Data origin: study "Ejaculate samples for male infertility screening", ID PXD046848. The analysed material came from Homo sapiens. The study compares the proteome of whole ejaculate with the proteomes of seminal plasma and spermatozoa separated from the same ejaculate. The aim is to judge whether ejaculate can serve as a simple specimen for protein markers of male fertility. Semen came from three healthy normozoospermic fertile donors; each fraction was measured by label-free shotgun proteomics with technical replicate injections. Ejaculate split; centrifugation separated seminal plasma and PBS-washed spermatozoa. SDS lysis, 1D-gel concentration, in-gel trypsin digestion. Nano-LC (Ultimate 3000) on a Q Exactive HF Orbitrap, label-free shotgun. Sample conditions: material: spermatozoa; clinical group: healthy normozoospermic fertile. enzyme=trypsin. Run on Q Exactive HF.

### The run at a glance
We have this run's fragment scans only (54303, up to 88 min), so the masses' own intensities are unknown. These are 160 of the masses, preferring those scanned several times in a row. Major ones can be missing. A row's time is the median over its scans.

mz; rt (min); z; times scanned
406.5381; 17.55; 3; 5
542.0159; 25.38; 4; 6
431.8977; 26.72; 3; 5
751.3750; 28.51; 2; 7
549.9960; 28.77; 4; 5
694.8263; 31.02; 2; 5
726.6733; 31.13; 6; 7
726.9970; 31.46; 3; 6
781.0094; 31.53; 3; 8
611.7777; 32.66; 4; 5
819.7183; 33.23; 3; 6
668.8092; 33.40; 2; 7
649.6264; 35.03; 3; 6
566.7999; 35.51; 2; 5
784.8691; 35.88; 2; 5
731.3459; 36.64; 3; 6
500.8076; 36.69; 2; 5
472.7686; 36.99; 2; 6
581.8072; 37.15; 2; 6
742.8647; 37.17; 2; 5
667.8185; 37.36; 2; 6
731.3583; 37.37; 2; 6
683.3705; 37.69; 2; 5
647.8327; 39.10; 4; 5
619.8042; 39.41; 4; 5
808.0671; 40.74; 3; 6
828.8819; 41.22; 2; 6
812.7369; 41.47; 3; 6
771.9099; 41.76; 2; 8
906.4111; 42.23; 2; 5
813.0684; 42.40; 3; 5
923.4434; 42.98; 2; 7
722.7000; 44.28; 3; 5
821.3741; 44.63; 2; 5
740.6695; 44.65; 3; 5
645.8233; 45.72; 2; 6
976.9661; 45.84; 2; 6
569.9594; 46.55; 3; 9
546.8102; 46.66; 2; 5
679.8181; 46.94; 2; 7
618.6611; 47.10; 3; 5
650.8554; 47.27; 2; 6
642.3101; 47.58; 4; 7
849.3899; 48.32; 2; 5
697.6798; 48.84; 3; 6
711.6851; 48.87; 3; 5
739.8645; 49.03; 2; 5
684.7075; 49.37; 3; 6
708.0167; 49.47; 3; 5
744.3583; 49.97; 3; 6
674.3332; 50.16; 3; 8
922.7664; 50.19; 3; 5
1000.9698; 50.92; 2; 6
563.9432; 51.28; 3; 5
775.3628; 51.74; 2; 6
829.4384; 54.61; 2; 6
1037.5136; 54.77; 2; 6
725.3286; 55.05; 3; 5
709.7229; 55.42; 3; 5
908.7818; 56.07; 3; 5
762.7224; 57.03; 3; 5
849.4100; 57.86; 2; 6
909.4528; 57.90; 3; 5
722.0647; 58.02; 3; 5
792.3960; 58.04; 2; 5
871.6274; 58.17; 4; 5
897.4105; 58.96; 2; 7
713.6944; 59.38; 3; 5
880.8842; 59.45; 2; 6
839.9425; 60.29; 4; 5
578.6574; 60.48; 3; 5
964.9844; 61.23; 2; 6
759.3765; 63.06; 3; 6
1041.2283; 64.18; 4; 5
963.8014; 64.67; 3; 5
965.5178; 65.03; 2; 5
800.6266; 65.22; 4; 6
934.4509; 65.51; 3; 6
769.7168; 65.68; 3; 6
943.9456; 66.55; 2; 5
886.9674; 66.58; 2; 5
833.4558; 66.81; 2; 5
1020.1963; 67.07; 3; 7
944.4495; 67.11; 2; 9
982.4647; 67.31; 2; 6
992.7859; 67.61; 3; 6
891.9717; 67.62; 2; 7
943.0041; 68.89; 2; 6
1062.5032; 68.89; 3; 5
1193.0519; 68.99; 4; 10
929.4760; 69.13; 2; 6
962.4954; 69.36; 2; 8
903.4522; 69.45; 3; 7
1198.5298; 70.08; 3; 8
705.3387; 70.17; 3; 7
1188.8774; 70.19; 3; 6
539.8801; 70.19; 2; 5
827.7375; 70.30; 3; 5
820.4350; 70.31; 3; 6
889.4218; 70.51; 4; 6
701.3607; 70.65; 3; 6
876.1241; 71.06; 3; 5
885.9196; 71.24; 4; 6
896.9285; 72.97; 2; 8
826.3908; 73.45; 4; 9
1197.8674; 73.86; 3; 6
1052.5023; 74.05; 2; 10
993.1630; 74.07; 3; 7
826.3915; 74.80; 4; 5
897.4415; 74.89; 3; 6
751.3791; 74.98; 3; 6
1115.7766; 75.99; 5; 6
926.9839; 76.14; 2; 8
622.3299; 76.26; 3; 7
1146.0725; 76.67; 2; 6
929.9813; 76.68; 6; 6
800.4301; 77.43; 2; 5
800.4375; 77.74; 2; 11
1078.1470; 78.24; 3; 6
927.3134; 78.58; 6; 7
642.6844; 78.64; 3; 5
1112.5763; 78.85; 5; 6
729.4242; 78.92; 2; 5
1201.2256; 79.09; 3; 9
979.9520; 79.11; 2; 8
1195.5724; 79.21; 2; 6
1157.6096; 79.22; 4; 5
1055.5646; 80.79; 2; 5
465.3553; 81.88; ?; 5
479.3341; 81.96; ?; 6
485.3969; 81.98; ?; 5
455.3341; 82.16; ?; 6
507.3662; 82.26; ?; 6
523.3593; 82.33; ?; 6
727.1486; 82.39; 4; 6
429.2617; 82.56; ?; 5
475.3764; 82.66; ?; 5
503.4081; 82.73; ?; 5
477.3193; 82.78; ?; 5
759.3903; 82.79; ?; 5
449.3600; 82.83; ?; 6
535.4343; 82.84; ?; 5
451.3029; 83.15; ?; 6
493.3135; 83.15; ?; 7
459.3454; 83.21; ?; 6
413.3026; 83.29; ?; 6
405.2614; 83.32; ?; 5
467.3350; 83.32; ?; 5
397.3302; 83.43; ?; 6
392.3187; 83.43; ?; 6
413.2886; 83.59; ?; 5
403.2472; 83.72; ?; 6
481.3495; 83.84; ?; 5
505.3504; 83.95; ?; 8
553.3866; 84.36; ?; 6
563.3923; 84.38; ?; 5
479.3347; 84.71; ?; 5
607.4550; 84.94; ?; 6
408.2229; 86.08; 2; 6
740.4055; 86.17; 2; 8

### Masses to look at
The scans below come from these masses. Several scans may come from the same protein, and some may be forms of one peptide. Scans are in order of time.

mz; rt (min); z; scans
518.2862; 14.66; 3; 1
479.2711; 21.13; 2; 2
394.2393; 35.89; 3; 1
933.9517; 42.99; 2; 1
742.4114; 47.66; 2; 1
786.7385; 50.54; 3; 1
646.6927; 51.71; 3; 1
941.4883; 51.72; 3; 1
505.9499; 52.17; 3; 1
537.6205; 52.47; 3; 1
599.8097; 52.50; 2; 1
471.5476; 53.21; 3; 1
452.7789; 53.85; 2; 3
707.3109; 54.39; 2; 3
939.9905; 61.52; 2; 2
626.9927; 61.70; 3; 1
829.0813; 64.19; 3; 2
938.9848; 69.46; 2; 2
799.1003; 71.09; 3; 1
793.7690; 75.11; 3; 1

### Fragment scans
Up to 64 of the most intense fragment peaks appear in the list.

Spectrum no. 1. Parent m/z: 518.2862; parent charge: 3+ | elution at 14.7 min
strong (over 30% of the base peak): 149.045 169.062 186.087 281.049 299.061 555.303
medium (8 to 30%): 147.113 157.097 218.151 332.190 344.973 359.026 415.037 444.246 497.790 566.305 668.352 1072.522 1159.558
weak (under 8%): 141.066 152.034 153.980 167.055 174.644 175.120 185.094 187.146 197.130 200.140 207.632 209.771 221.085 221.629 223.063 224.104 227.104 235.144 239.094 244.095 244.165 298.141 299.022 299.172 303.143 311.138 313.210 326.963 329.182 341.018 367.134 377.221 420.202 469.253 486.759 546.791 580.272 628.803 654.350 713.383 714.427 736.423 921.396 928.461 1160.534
Fragment matches: y1 = 147.113, y2 = 218.151, y4 = 444.246, b2 = 313.210, b3²⁺ = 221.629, b6²⁺ = 377.221, b8²⁺ = 497.790, b9²⁺ = 555.303, b11²⁺ = 668.352, y2-H2O = 200.140, y3-H2O = 329.182, b6-NH3 = 736.423, b9-NH3²⁺ = 546.791, int(PEA) = 298.141
Plausible peptides:
1. RREPITLQDPEAK: near certain
Protein: NADH-cytochrome b5 reductase 2 (CYB5R2, Q6BCY4)
Probably co-isolated: GQLPSGSSQFPHGQK (3+, m/z 518.93): b2 = 186.087, b3 = 299.172, y3 = 332.190, y4 = 469.253, y5 = 566.305, y8 = 928.461

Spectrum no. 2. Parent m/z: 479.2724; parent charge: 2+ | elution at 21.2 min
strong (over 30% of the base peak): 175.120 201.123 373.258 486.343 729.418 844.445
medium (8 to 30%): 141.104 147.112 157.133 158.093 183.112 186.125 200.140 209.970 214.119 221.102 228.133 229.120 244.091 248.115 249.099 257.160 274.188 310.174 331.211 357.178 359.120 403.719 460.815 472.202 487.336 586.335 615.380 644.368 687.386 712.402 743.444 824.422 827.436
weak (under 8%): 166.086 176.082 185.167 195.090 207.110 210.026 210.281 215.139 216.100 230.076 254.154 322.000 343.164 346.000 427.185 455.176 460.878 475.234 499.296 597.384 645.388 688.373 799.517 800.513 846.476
Fragment matches: y1 = 175.120, y2 = 274.188, y3 = 373.258, y4 = 486.343, y5 = 615.380, y6 = 729.418, y7 = 844.445, b2 = 229.120, b3 = 343.164, b4 = 472.202, y1-NH3 = 158.093, y2-NH3 = 257.160, y6-NH3 = 712.402, y7-NH3 = 827.436, b4-NH3 = 455.176, a2 = 201.123, int(NEL) = 357.178, int(DNE) = 359.120
Plausible peptides:
1. IDNELVVR: near certain
Protein: NADH-cytochrome b5 reductase 2 (CYB5R2, Q6BCY4)

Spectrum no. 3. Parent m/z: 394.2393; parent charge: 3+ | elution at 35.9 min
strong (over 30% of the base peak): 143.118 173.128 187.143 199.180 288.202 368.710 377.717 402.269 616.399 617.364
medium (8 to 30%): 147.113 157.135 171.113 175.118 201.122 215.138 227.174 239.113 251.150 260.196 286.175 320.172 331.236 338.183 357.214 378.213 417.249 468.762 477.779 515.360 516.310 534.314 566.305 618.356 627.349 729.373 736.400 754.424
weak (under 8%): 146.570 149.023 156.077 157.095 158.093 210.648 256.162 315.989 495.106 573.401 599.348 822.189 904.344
Fragment matches: y1 = 175.118, y2 = 288.202, y3 = 417.249, y4 = 516.310, y5 = 617.364, y6 = 754.424, y6²⁺ = 377.717, y8²⁺ = 477.779, y9²⁺ = 534.314, b2 = 227.174, y1-NH3 = 158.093, y5-H2O = 599.348, y6-H2O = 736.400, y6-H2O²⁺ = 368.710, y8-H2O²⁺ = 468.762, a2 = 199.180, int(IS-CO) = 173.128, int(IS) = 201.122, int(HT) = 239.113, int(LH) = 251.150, int(SLH-H2O) = 320.172, int(SLH) = 338.183
Plausible peptides:
1. LISLHTVELR: near certain
Protein: Leucine-rich repeat-containing protein 23 (LRRC23, Q53EV4)
Probably co-isolated: GLTLAALK (2+, m/z 393.76): y1 = 147.113, b2 = 171.113, y2 = 260.196, y3 = 331.236, y4 = 402.269, y5 = 515.360, y6 = 616.399

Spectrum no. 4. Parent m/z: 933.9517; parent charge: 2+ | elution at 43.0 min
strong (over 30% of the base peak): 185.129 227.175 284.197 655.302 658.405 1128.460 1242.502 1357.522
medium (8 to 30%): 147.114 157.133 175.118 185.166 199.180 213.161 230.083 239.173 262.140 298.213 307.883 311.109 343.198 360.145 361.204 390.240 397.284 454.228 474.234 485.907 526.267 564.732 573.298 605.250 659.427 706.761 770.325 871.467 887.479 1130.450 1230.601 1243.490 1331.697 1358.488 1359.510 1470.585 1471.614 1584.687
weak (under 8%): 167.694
Fragment matches: y1 = 175.118, y4 = 526.267, y5 = 655.302, y6 = 770.325, y9 = 1128.460, y9²⁺ = 564.732, y10 = 1242.502, y11 = 1357.522, b2 = 185.129, b3 = 284.197, b4 = 397.284, a2 = 157.133, int(LL-CO) = 199.180, int(LV) = 213.161, int(LL) = 227.175
Plausible peptides:
1. ALVLLDNPC[+57.0215]TDETSYR: near certain
Protein: Leucine-rich repeat-containing protein 23 (LRRC23, Q53EV4)

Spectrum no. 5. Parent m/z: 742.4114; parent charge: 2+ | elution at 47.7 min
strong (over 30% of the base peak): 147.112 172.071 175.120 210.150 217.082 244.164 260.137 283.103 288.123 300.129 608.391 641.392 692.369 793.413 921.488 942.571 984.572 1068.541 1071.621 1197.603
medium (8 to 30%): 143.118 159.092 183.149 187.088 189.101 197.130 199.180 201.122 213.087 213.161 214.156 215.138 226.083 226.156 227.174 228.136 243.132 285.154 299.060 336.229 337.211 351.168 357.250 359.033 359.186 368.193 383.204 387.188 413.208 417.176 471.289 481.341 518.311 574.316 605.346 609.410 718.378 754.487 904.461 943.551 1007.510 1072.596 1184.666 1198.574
Fragment matches: y1 = 147.112, y2 = 244.164, y3 = 357.250, y4 = 471.289, y6 = 641.392, y7 = 754.487, y9 = 942.571, y10 = 1071.621, y11 = 1184.666, b2 = 172.071, b3 = 300.129, b4 = 413.208, y2-H2O = 226.156, b3-NH3 = 283.103, int(GIN) = 285.154
Plausible peptides:
1. GNQLESTLGINLPK: near certain
Protein: Leucine-rich repeat-containing protein 23 (LRRC23, Q53EV4)

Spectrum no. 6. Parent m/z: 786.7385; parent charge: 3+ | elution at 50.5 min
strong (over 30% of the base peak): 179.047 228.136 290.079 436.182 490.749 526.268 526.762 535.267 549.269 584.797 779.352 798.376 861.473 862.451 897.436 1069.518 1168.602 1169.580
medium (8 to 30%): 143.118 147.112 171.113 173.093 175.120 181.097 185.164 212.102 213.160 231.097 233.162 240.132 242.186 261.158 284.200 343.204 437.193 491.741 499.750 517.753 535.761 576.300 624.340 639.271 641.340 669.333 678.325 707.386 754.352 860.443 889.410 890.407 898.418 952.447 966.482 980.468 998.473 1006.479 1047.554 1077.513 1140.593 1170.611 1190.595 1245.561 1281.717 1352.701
Fragment matches: y1 = 179.047, y3 = 436.182, y4 = 549.269, y5 = 678.325, y6 = 779.352, y8 = 1006.479, y9 = 1077.513, y10 = 1190.595, b3 = 343.204, b6 = 669.333, b7 = 798.376, b8 = 897.436, b9 = 998.473, b9²⁺ = 499.750, b10 = 1069.518, b10²⁺ = 535.267, b11 = 1168.602, b11²⁺ = 584.797, b12²⁺ = 641.340, b13 = 1352.701, y2-H2O = 290.079, y7-H2O = 889.410, y7-NH3 = 890.407, b9-H2O = 980.468, b9-H2O²⁺ = 490.749, b10-H2O²⁺ = 526.268, b10-NH3²⁺ = 526.762, a11 = 1140.593, int(AV-CO) = 143.118, int(AV) = 171.113, int(VL-CO) = 185.164, int(PN) = 212.102, int(VL) = 213.160, int(TE) = 231.097, int(LK) = 242.186
Plausible peptides:
1. SVRPNDEVTAVLAVQTELKEC[+57.0215]: near certain
Protein: Prolactin-inducible protein (PIP, P12273)

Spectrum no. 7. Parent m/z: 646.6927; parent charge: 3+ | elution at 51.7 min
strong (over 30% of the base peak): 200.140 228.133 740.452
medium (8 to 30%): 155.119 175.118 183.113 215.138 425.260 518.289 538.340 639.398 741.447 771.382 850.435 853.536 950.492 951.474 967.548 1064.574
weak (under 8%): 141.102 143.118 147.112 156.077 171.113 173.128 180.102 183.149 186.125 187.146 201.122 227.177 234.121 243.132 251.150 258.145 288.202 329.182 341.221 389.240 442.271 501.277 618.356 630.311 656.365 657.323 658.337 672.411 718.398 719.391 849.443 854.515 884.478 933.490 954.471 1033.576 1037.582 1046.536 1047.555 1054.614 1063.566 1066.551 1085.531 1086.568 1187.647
Fragment matches: y1 = 175.118, y2 = 288.202, y3 = 425.260, y4 = 538.340, y5 = 639.398, y6 = 740.452, y7 = 853.536, y9 = 1054.614, b6 = 656.365, b7 = 771.382, b8 = 884.478, b10 = 1085.531, y9-NH3 = 1037.582, b9-NH3 = 954.471, int(NLT) = 329.182
Plausible peptides:
1. KVEGLEDLSNLTTLHLR: near certain
Protein: Leucine-rich repeat-containing protein 23 (LRRC23, Q53EV4)
Probably co-isolated: NILTMTVELEK (2+, m/z 645.85): y1 = 147.112, b2 = 228.133, b3 = 341.221, y3 = 389.240, y6 = 718.398, y7 = 849.443, y8 = 950.492, y9 = 1063.566

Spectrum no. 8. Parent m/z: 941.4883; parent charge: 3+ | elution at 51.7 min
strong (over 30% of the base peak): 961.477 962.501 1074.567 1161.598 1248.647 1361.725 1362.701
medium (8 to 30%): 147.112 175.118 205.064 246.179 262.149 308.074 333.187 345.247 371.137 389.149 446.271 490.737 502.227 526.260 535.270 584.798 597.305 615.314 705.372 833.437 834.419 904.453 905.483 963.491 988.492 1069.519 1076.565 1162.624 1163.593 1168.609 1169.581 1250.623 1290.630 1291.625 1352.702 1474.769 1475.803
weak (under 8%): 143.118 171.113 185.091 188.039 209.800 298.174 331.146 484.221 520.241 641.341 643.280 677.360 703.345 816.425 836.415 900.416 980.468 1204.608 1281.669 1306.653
Fragment matches: y1 = 147.112, y2 = 246.179, y3 = 345.247, y5 = 643.280, y7 = 900.416, y17²⁺ = 963.491, b10 = 1069.519, b10²⁺ = 535.270, b11 = 1168.609, b11²⁺ = 584.798, b12 = 1281.669, b12²⁺ = 641.341, b13 = 1352.702, b17²⁺ = 905.483, y7-CH4SO = 836.415, y16-NH3²⁺ = 904.453, b9-H2O = 980.468, b9-H2O²⁺ = 490.737, b10-H2O²⁺ = 526.260
Plausible peptides:
1. SVRPNDEVTAVLAVQTELKEC[+47.9847]M[+15.9949]VVK: toss-up
Protein: Prolactin-inducible protein (PIP, P12273), if the peptide is right

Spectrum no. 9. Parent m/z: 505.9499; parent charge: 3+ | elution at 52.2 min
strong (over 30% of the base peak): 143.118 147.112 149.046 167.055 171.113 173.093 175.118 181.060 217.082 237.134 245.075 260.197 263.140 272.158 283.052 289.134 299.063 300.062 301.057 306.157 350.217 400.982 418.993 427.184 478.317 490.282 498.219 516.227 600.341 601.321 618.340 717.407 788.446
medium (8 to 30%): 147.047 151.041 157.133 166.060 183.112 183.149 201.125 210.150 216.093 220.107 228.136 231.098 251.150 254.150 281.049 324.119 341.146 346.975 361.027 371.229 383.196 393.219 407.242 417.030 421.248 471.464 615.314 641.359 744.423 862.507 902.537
Fragment matches: y1 = 147.112, y2 = 260.197, y4 = 490.282, y5 = 618.340, y6 = 717.407, y7 = 788.446, b2 = 245.075, b5 = 516.227, y3-H2O = 371.229, y4-NH3²⁺ = 237.134, y5-H2O = 600.341, y5-NH3 = 601.321, b4-H2O = 427.184, b5-H2O = 498.219, a2 = 217.082, int(VTA-H2O) = 254.150, int(VTA) = 272.158
Plausible peptides:
1. DEVTAVLAVQTELK: near certain
Protein: Prolactin-inducible protein (PIP, P12273)

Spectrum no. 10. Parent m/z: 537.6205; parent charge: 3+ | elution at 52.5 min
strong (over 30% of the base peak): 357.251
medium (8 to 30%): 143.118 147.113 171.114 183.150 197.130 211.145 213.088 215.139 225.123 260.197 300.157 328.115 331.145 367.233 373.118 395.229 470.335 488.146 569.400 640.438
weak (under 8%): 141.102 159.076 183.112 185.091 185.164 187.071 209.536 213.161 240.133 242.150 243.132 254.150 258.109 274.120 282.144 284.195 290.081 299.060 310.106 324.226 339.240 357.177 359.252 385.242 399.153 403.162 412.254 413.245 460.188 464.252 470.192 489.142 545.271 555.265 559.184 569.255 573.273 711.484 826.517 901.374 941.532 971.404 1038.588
Fragment matches: y1 = 147.113, y2 = 260.197, y3 = 357.251, y4 = 470.335, y5 = 569.400, y6 = 640.438, y7 = 711.484, y8 = 826.517, y9 = 941.532, y10 = 1038.588, b2 = 243.132, b3 = 300.157, b4 = 413.245, b5 = 573.273, b9 = 971.404, y3-H2O = 339.240, b2-H2O = 225.123, b3-H2O = 282.144, b4-H2O = 395.229, b5-H2O = 555.265, a2 = 215.139, int(LG-CO) = 143.118, int(DA-CO) = 159.076, int(LG) = 171.114, int(IP-CO) = 183.150, int(PD-CO) = 185.091, int(VI-CO) = 185.164, int(DA) = 187.071, int(IP) = 211.145, int(PD) = 213.088, int(VI) = 213.161, int(AAV) = 242.150, int(DAA) = 258.109, int(LGI) = 284.195, int(PDD) = 328.115, int(GIC[+57.0215]) = 331.145, int(DAAV) = 357.177, int(C[+57.0215]PD) = 373.118, int(PDDA) = 399.153, int(PDDAA) = 470.192, int(C[+57.0215]PDD) = 488.146, int(PDDAAV) = 569.255
Plausible peptides:
1. ELGIC[+57.0215]PDDAAVIPIK: near certain
Protein: Prolactin-inducible protein (PIP, P12273)

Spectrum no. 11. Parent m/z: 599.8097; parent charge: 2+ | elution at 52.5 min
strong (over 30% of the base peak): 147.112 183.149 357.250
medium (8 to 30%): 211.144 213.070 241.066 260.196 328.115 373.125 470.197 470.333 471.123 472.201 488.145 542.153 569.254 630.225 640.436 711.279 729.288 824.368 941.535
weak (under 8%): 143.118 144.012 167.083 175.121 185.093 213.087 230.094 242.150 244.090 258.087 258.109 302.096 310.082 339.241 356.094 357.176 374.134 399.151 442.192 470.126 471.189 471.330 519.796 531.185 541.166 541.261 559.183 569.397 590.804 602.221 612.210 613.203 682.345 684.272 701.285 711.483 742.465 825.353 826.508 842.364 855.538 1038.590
Compared with scan 10, this peptide measures about 412.23 Da lighter. Recurring here: that scan's y3, y4, y5, y6, y7, y8, y9 and y10. Shifted by that mass: scan 10's b9 to 559.183 (b5 here).
Fragment matches: y1 = 147.112, y2 = 260.196, y3 = 357.250, y4 = 470.333, y5 = 569.397, y6 = 640.436, y7 = 711.483, y8 = 826.508, y9 = 941.535, y10 = 1038.590, y10²⁺ = 519.796, b2 = 258.087, b4 = 488.145, b5 = 559.183, b6 = 630.225, b7 = 729.288, b8 = 842.364, y3-H2O = 339.241, b4-H2O = 470.126, b5-H2O = 541.166, b6-H2O = 612.210, b7-H2O = 711.279, b8-H2O = 824.368, a2 = 230.094, a5 = 531.185, a6 = 602.221, precursor-H2O²⁺ = 590.804, int(IP-CO) = 183.149, int(PD-CO) = 185.093, int(IP) = 211.144, int(PD) = 213.087, int(AAV) = 242.150, int(DAA) = 258.109, int(DDA) = 302.096, int(PDD) = 328.115, int(DAAV) = 357.176, int(PDDA) = 399.151, int(PDDAAV) = 569.254
Plausible peptides:
1. C[+57.0215]PDDAAVIPIK: near certain
Protein: Prolactin-inducible protein (PIP, P12273)

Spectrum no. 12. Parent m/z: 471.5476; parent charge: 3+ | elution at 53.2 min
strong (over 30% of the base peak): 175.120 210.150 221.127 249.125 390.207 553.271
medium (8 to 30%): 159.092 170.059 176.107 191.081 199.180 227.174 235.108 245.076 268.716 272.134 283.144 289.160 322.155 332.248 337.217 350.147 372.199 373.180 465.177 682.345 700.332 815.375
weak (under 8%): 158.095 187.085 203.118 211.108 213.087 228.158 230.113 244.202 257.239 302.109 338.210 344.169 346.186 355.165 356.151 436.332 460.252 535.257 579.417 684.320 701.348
Fragment matches: y1 = 175.120, y2 = 289.160, y3 = 390.207, y4 = 553.271, y5 = 700.332, y6 = 815.375, b2 = 249.125, y1-NH3 = 158.095, y2-NH3 = 272.134, y3-H2O = 372.199, y3-NH3 = 373.180, y4-H2O = 535.257, a2 = 221.127, int(YW-CO) = 322.155, int(YW) = 350.147, int(YWD) = 465.177, Imm-W = 159.092
Plausible peptides:
1. TFYWDFYTNR: near certain
Protein: Prolactin-inducible protein (PIP, P12273)

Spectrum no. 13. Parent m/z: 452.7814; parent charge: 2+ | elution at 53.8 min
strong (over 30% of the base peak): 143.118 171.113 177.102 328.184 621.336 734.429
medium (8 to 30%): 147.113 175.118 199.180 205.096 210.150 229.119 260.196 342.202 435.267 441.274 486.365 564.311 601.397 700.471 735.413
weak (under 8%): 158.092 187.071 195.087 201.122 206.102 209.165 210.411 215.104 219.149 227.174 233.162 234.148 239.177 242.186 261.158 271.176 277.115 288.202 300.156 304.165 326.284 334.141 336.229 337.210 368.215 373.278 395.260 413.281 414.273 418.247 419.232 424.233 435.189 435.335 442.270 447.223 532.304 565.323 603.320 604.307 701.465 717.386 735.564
Fragment matches: y1 = 147.113, y2 = 260.196, y3 = 373.278, y4 = 486.365, y5 = 601.397, y6 = 700.471, b2 = 205.096, b3 = 304.165, y2-H2O = 242.186, a2 = 177.102, int(VDL) = 328.184, int(DLI) = 342.202, b2 M+1 = 206.102
Plausible peptides:
1. GFVDLIIK: very likely
Protein: NADH-cytochrome b5 reductase 2 (CYB5R2, Q6BCY4)

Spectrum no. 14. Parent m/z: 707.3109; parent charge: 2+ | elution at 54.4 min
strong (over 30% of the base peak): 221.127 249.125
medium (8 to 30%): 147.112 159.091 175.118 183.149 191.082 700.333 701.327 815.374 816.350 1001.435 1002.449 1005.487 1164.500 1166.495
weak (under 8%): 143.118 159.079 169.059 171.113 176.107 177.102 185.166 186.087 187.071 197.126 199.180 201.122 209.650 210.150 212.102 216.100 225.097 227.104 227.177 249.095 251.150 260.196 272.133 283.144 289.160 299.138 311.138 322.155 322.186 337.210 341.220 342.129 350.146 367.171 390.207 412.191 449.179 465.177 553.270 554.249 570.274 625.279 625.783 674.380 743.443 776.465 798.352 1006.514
Fragment matches: y1 = 175.118, y2 = 289.160, y3 = 390.207, y4 = 553.270, y5 = 700.333, y6 = 815.374, y7 = 1001.435, y8 = 1164.500, b2 = 249.125, b3 = 412.191, y2-NH3 = 272.133, y6-NH3 = 798.352, a2 = 221.127, int(FY-CO) = 283.144, int(FY) = 311.138, int(YW-CO) = 322.155, int(YW) = 350.146, int(WDF) = 449.179, int(YWD) = 465.177, Imm-W = 159.091
Plausible peptides:
1. TFYWDFYTNR selected as M+1: very likely
Protein: Prolactin-inducible protein (PIP, P12273)

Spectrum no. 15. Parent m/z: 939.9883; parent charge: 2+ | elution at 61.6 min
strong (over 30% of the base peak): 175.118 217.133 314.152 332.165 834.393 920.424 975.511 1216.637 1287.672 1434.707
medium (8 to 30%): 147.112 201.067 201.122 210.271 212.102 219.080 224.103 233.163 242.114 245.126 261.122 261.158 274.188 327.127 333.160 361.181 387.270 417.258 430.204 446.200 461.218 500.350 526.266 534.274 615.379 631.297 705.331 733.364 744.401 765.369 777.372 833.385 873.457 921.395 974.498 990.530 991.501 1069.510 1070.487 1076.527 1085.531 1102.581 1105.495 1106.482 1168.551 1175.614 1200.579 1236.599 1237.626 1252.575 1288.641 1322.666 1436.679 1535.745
Fragment matches: y1 = 175.118, y2 = 274.188, y3 = 387.270, y4 = 500.350, y5 = 615.379, y7 = 873.457, y8 = 974.498, y9 = 1102.581, y10 = 1216.637, y11 = 1287.672, y12 = 1434.707, b2 = 219.080, b3 = 332.165, y9-NH3 = 1085.531, b2-H2O = 201.067, b3-H2O = 314.152
Plausible peptides:
1. MSLIFANQTEEDILVR: near certain
Protein: NADH-cytochrome b5 reductase 2 (CYB5R2, Q6BCY4)

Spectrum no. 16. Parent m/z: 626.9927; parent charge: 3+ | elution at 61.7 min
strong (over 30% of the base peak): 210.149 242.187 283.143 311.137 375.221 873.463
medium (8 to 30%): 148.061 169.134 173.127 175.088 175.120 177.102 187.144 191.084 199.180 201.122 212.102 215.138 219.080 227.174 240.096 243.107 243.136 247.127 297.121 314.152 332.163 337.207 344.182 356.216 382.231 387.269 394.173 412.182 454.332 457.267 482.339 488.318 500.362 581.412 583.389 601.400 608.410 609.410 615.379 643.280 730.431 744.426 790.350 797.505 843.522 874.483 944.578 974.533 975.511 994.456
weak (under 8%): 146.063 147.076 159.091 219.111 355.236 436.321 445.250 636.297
Same neutral mass as scan 15, at another charge and at about the same time. The peaks in common include that scan's b2, b3, y1, y3, y4, y5 and y7.
Fragment matches: y1 = 175.120, y3 = 387.269, y4 = 500.362, y5 = 615.379, y6 = 744.426, y7 = 873.463, y8 = 974.533, b2 = 219.080, b3 = 332.163, b4 = 445.250, b3-H2O = 314.152, a2 = 191.084
Plausible peptides:
1. MSLIFANQTEEDILVR: near certain
Protein: NADH-cytochrome b5 reductase 2 (CYB5R2, Q6BCY4)

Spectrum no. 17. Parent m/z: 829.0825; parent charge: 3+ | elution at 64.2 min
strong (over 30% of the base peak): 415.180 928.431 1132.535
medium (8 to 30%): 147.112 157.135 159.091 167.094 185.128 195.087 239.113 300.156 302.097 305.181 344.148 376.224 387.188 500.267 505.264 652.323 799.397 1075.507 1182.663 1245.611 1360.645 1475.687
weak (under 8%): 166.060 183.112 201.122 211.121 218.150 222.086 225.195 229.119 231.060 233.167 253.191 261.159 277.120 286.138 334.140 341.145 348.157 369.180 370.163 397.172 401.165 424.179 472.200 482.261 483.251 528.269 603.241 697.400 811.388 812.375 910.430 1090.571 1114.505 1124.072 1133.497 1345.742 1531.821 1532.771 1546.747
Fragment matches: y1 = 147.112, y6 = 697.400, y10 = 1182.663, y11 = 1345.742, y12 = 1531.821, y18²⁺ = 1124.072, b2 = 239.113, a2 = 211.121, Imm-W = 159.091
Plausible peptides:
1. THPDQFN[+0.9840]LWYTLDRPPIGWK: toss-up
2. THPDQ[+0.9840]FNLWYTLDRPPIGWK: long shot
3. THPDQFNLWYTLDRPPIGWK selected as M+1: long shot
Protein: NADH-cytochrome b5 reductase 2 (CYB5R2, Q6BCY4), if the peptide is right

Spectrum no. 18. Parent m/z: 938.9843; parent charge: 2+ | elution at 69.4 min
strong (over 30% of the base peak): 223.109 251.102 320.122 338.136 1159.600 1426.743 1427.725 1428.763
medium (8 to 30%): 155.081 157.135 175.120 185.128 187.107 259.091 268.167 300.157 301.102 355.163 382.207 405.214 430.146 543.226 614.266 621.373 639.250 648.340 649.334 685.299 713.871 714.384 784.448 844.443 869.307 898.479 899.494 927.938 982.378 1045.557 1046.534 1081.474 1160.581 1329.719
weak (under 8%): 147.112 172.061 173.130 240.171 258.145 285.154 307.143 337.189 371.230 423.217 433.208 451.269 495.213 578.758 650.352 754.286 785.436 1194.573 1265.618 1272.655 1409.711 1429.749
Fragment matches: y1 = 175.120, y3 = 451.269, y5 = 621.373, y6 = 784.448, y7 = 898.479, y8 = 1045.557, y9 = 1159.600, y10 = 1272.655, y11 = 1329.719, y12 = 1426.743, y12²⁺ = 713.871, b2 = 251.102, b3 = 338.136, y12-NH3 = 1409.711, b3-H2O = 320.122, b4-H2O = 433.208, a2 = 223.109, int(PG) = 155.081, int(LPG) = 268.167, int(GIN) = 285.154, int(PGIN) = 382.207
Plausible peptides:
1. SYSLPGINFNYGLYIR: near certain
Protein: Cilia- and flagella-associated protein 77 (CFAP77, Q6ZQR2)

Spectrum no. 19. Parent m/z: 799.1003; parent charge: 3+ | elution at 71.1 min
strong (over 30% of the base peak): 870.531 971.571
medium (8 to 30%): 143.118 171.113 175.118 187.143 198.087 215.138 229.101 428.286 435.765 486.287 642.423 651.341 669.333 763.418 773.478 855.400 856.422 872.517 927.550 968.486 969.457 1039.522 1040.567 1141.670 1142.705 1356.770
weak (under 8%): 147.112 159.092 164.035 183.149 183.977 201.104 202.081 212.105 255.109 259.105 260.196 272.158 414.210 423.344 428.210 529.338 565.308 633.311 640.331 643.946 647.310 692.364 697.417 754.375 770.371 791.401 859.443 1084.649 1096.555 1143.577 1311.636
Fragment matches: y1 = 175.118, y4 = 529.338, y5 = 642.423, y6 = 773.478, y7 = 870.531, y7²⁺ = 435.765, y8 = 971.571, y8²⁺ = 486.287, y9 = 1084.649, y10 = 1141.670, y13 = 1356.770, b2 = 215.138, b6 = 651.341, b8 = 855.400, b8²⁺ = 428.210, b9 = 968.486, b10 = 1039.522, b11 = 1096.555, b14 = 1311.636, b8-CH4SO = 791.401, b14-H2O²⁺ = 647.310, b16-H2O²⁺ = 754.375, a2 = 187.143, int(LG-CO) = 143.118, int(LG) = 171.113, int(PM-CO) = 201.104, int(PM) = 229.101, int(TGI) = 272.158
Plausible peptides:
1. TLADHLGM[+15.9949]IAGGTGITPMLQLIR: near certain
Protein: NADH-cytochrome b5 reductase 2 (CYB5R2, Q6BCY4)

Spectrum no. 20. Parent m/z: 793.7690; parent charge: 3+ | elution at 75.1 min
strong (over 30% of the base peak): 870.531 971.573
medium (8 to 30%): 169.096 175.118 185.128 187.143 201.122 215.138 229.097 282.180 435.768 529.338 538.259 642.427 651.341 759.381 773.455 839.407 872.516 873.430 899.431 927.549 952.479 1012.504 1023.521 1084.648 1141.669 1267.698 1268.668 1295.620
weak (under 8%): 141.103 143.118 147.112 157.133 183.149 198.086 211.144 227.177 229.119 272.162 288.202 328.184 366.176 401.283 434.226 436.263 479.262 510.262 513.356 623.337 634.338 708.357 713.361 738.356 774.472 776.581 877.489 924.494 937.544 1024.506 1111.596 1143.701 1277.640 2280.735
Compared with scan 19, the neutral mass is about 15.99 Da lighter. Shared peaks include that scan's y1, y4, y5, y7, y7²⁺, y8, y9 and y10. Shifted by that mass: scan 19's b8 to 839.407, b9 to 952.479, b10 to 1023.521, b14 to 1295.620.
Fragment matches: y1 = 175.118, y2 = 288.202, y3 = 401.283, y4 = 529.338, y5 = 642.427, y6 = 773.455, y7 = 870.531, y7²⁺ = 435.768, y8 = 971.573, y9 = 1084.648, y10 = 1141.669, b2 = 215.138, b5 = 538.259, b6 = 651.341, b7 = 708.357, b8 = 839.407, b9 = 952.479, b10 = 1023.521, b14 = 1295.620, b14-H2O = 1277.640, a2 = 187.143, a5 = 510.262, a9 = 924.494, int(LA-CO) = 157.133, int(LA) = 185.128, int(PM) = 229.097, int(DHL) = 366.176
Plausible peptides:
1. TLADHLGMIAGGTGITPMLQLIR: near certain
Protein: NADH-cytochrome b5 reductase 2 (CYB5R2, Q6BCY4)

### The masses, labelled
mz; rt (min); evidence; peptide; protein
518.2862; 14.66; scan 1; RREPITLQDPEAK; CYB5R2
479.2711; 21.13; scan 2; IDNELVVR; CYB5R2
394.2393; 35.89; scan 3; LISLHTVELR; LRRC23
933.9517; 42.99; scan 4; ALVLLDNPC[+57.0215]TDETSYR; LRRC23
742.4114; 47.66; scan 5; GNQLESTLGINLPK; LRRC23
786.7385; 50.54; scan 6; SVRPNDEVTAVLAVQTELKEC[+57.0215]; PIP
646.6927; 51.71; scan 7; KVEGLEDLSNLTTLHLR; LRRC23
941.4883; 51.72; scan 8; SVRPNDEVTAVLAVQTELKEC[+47.9847]M[+15.9949]VVK (only a guess); PIP, if the peptide is right
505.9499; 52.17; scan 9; DEVTAVLAVQTELK; PIP
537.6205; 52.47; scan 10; ELGIC[+57.0215]PDDAAVIPIK; PIP
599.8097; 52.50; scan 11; C[+57.0215]PDDAAVIPIK; PIP
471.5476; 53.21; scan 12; TFYWDFYTNR; PIP
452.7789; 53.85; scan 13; GFVDLIIK; CYB5R2
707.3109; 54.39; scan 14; TFYWDFYTNR selected as M+1; PIP
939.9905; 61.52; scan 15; MSLIFANQTEEDILVR; CYB5R2
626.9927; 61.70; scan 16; MSLIFANQTEEDILVR; CYB5R2
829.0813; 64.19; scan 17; THPDQFN[+0.9840]LWYTLDRPPIGWK (uncertain); CYB5R2, if the peptide is right
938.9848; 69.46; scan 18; SYSLPGINFNYGLYIR; CFAP77
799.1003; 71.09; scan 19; TLADHLGM[+15.9949]IAGGTGITPMLQLIR; CYB5R2
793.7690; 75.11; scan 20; TLADHLGMIAGGTGITPMLQLIR; CYB5R2

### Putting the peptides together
- Scans 1, 2, 13, 15, 16, 19 and 20: 5 peptides of NADH-cytochrome b5 reductase 2 (CYB5R2, Q6BCY4). These scans cover residues 5-17, 60-67, 79-86, 145-167 and 179-194 of its 276 residues. Scan 17 may belong here too.
- Scans 3, 4, 5 and 7: 4 peptides of Leucine-rich repeat-containing protein 23 (LRRC23, Q53EV4). These scans cover residues 178-201, 214-230 and 274-289 of its 343 residues.
- Scans 6, 9, 10, 11, 12 and 14: 5 peptides of Prolactin-inducible protein (PIP, P12273). These scans cover residues 45-65, 97-106 and 119-133 of its 146 residues. Scan 8 may belong here too.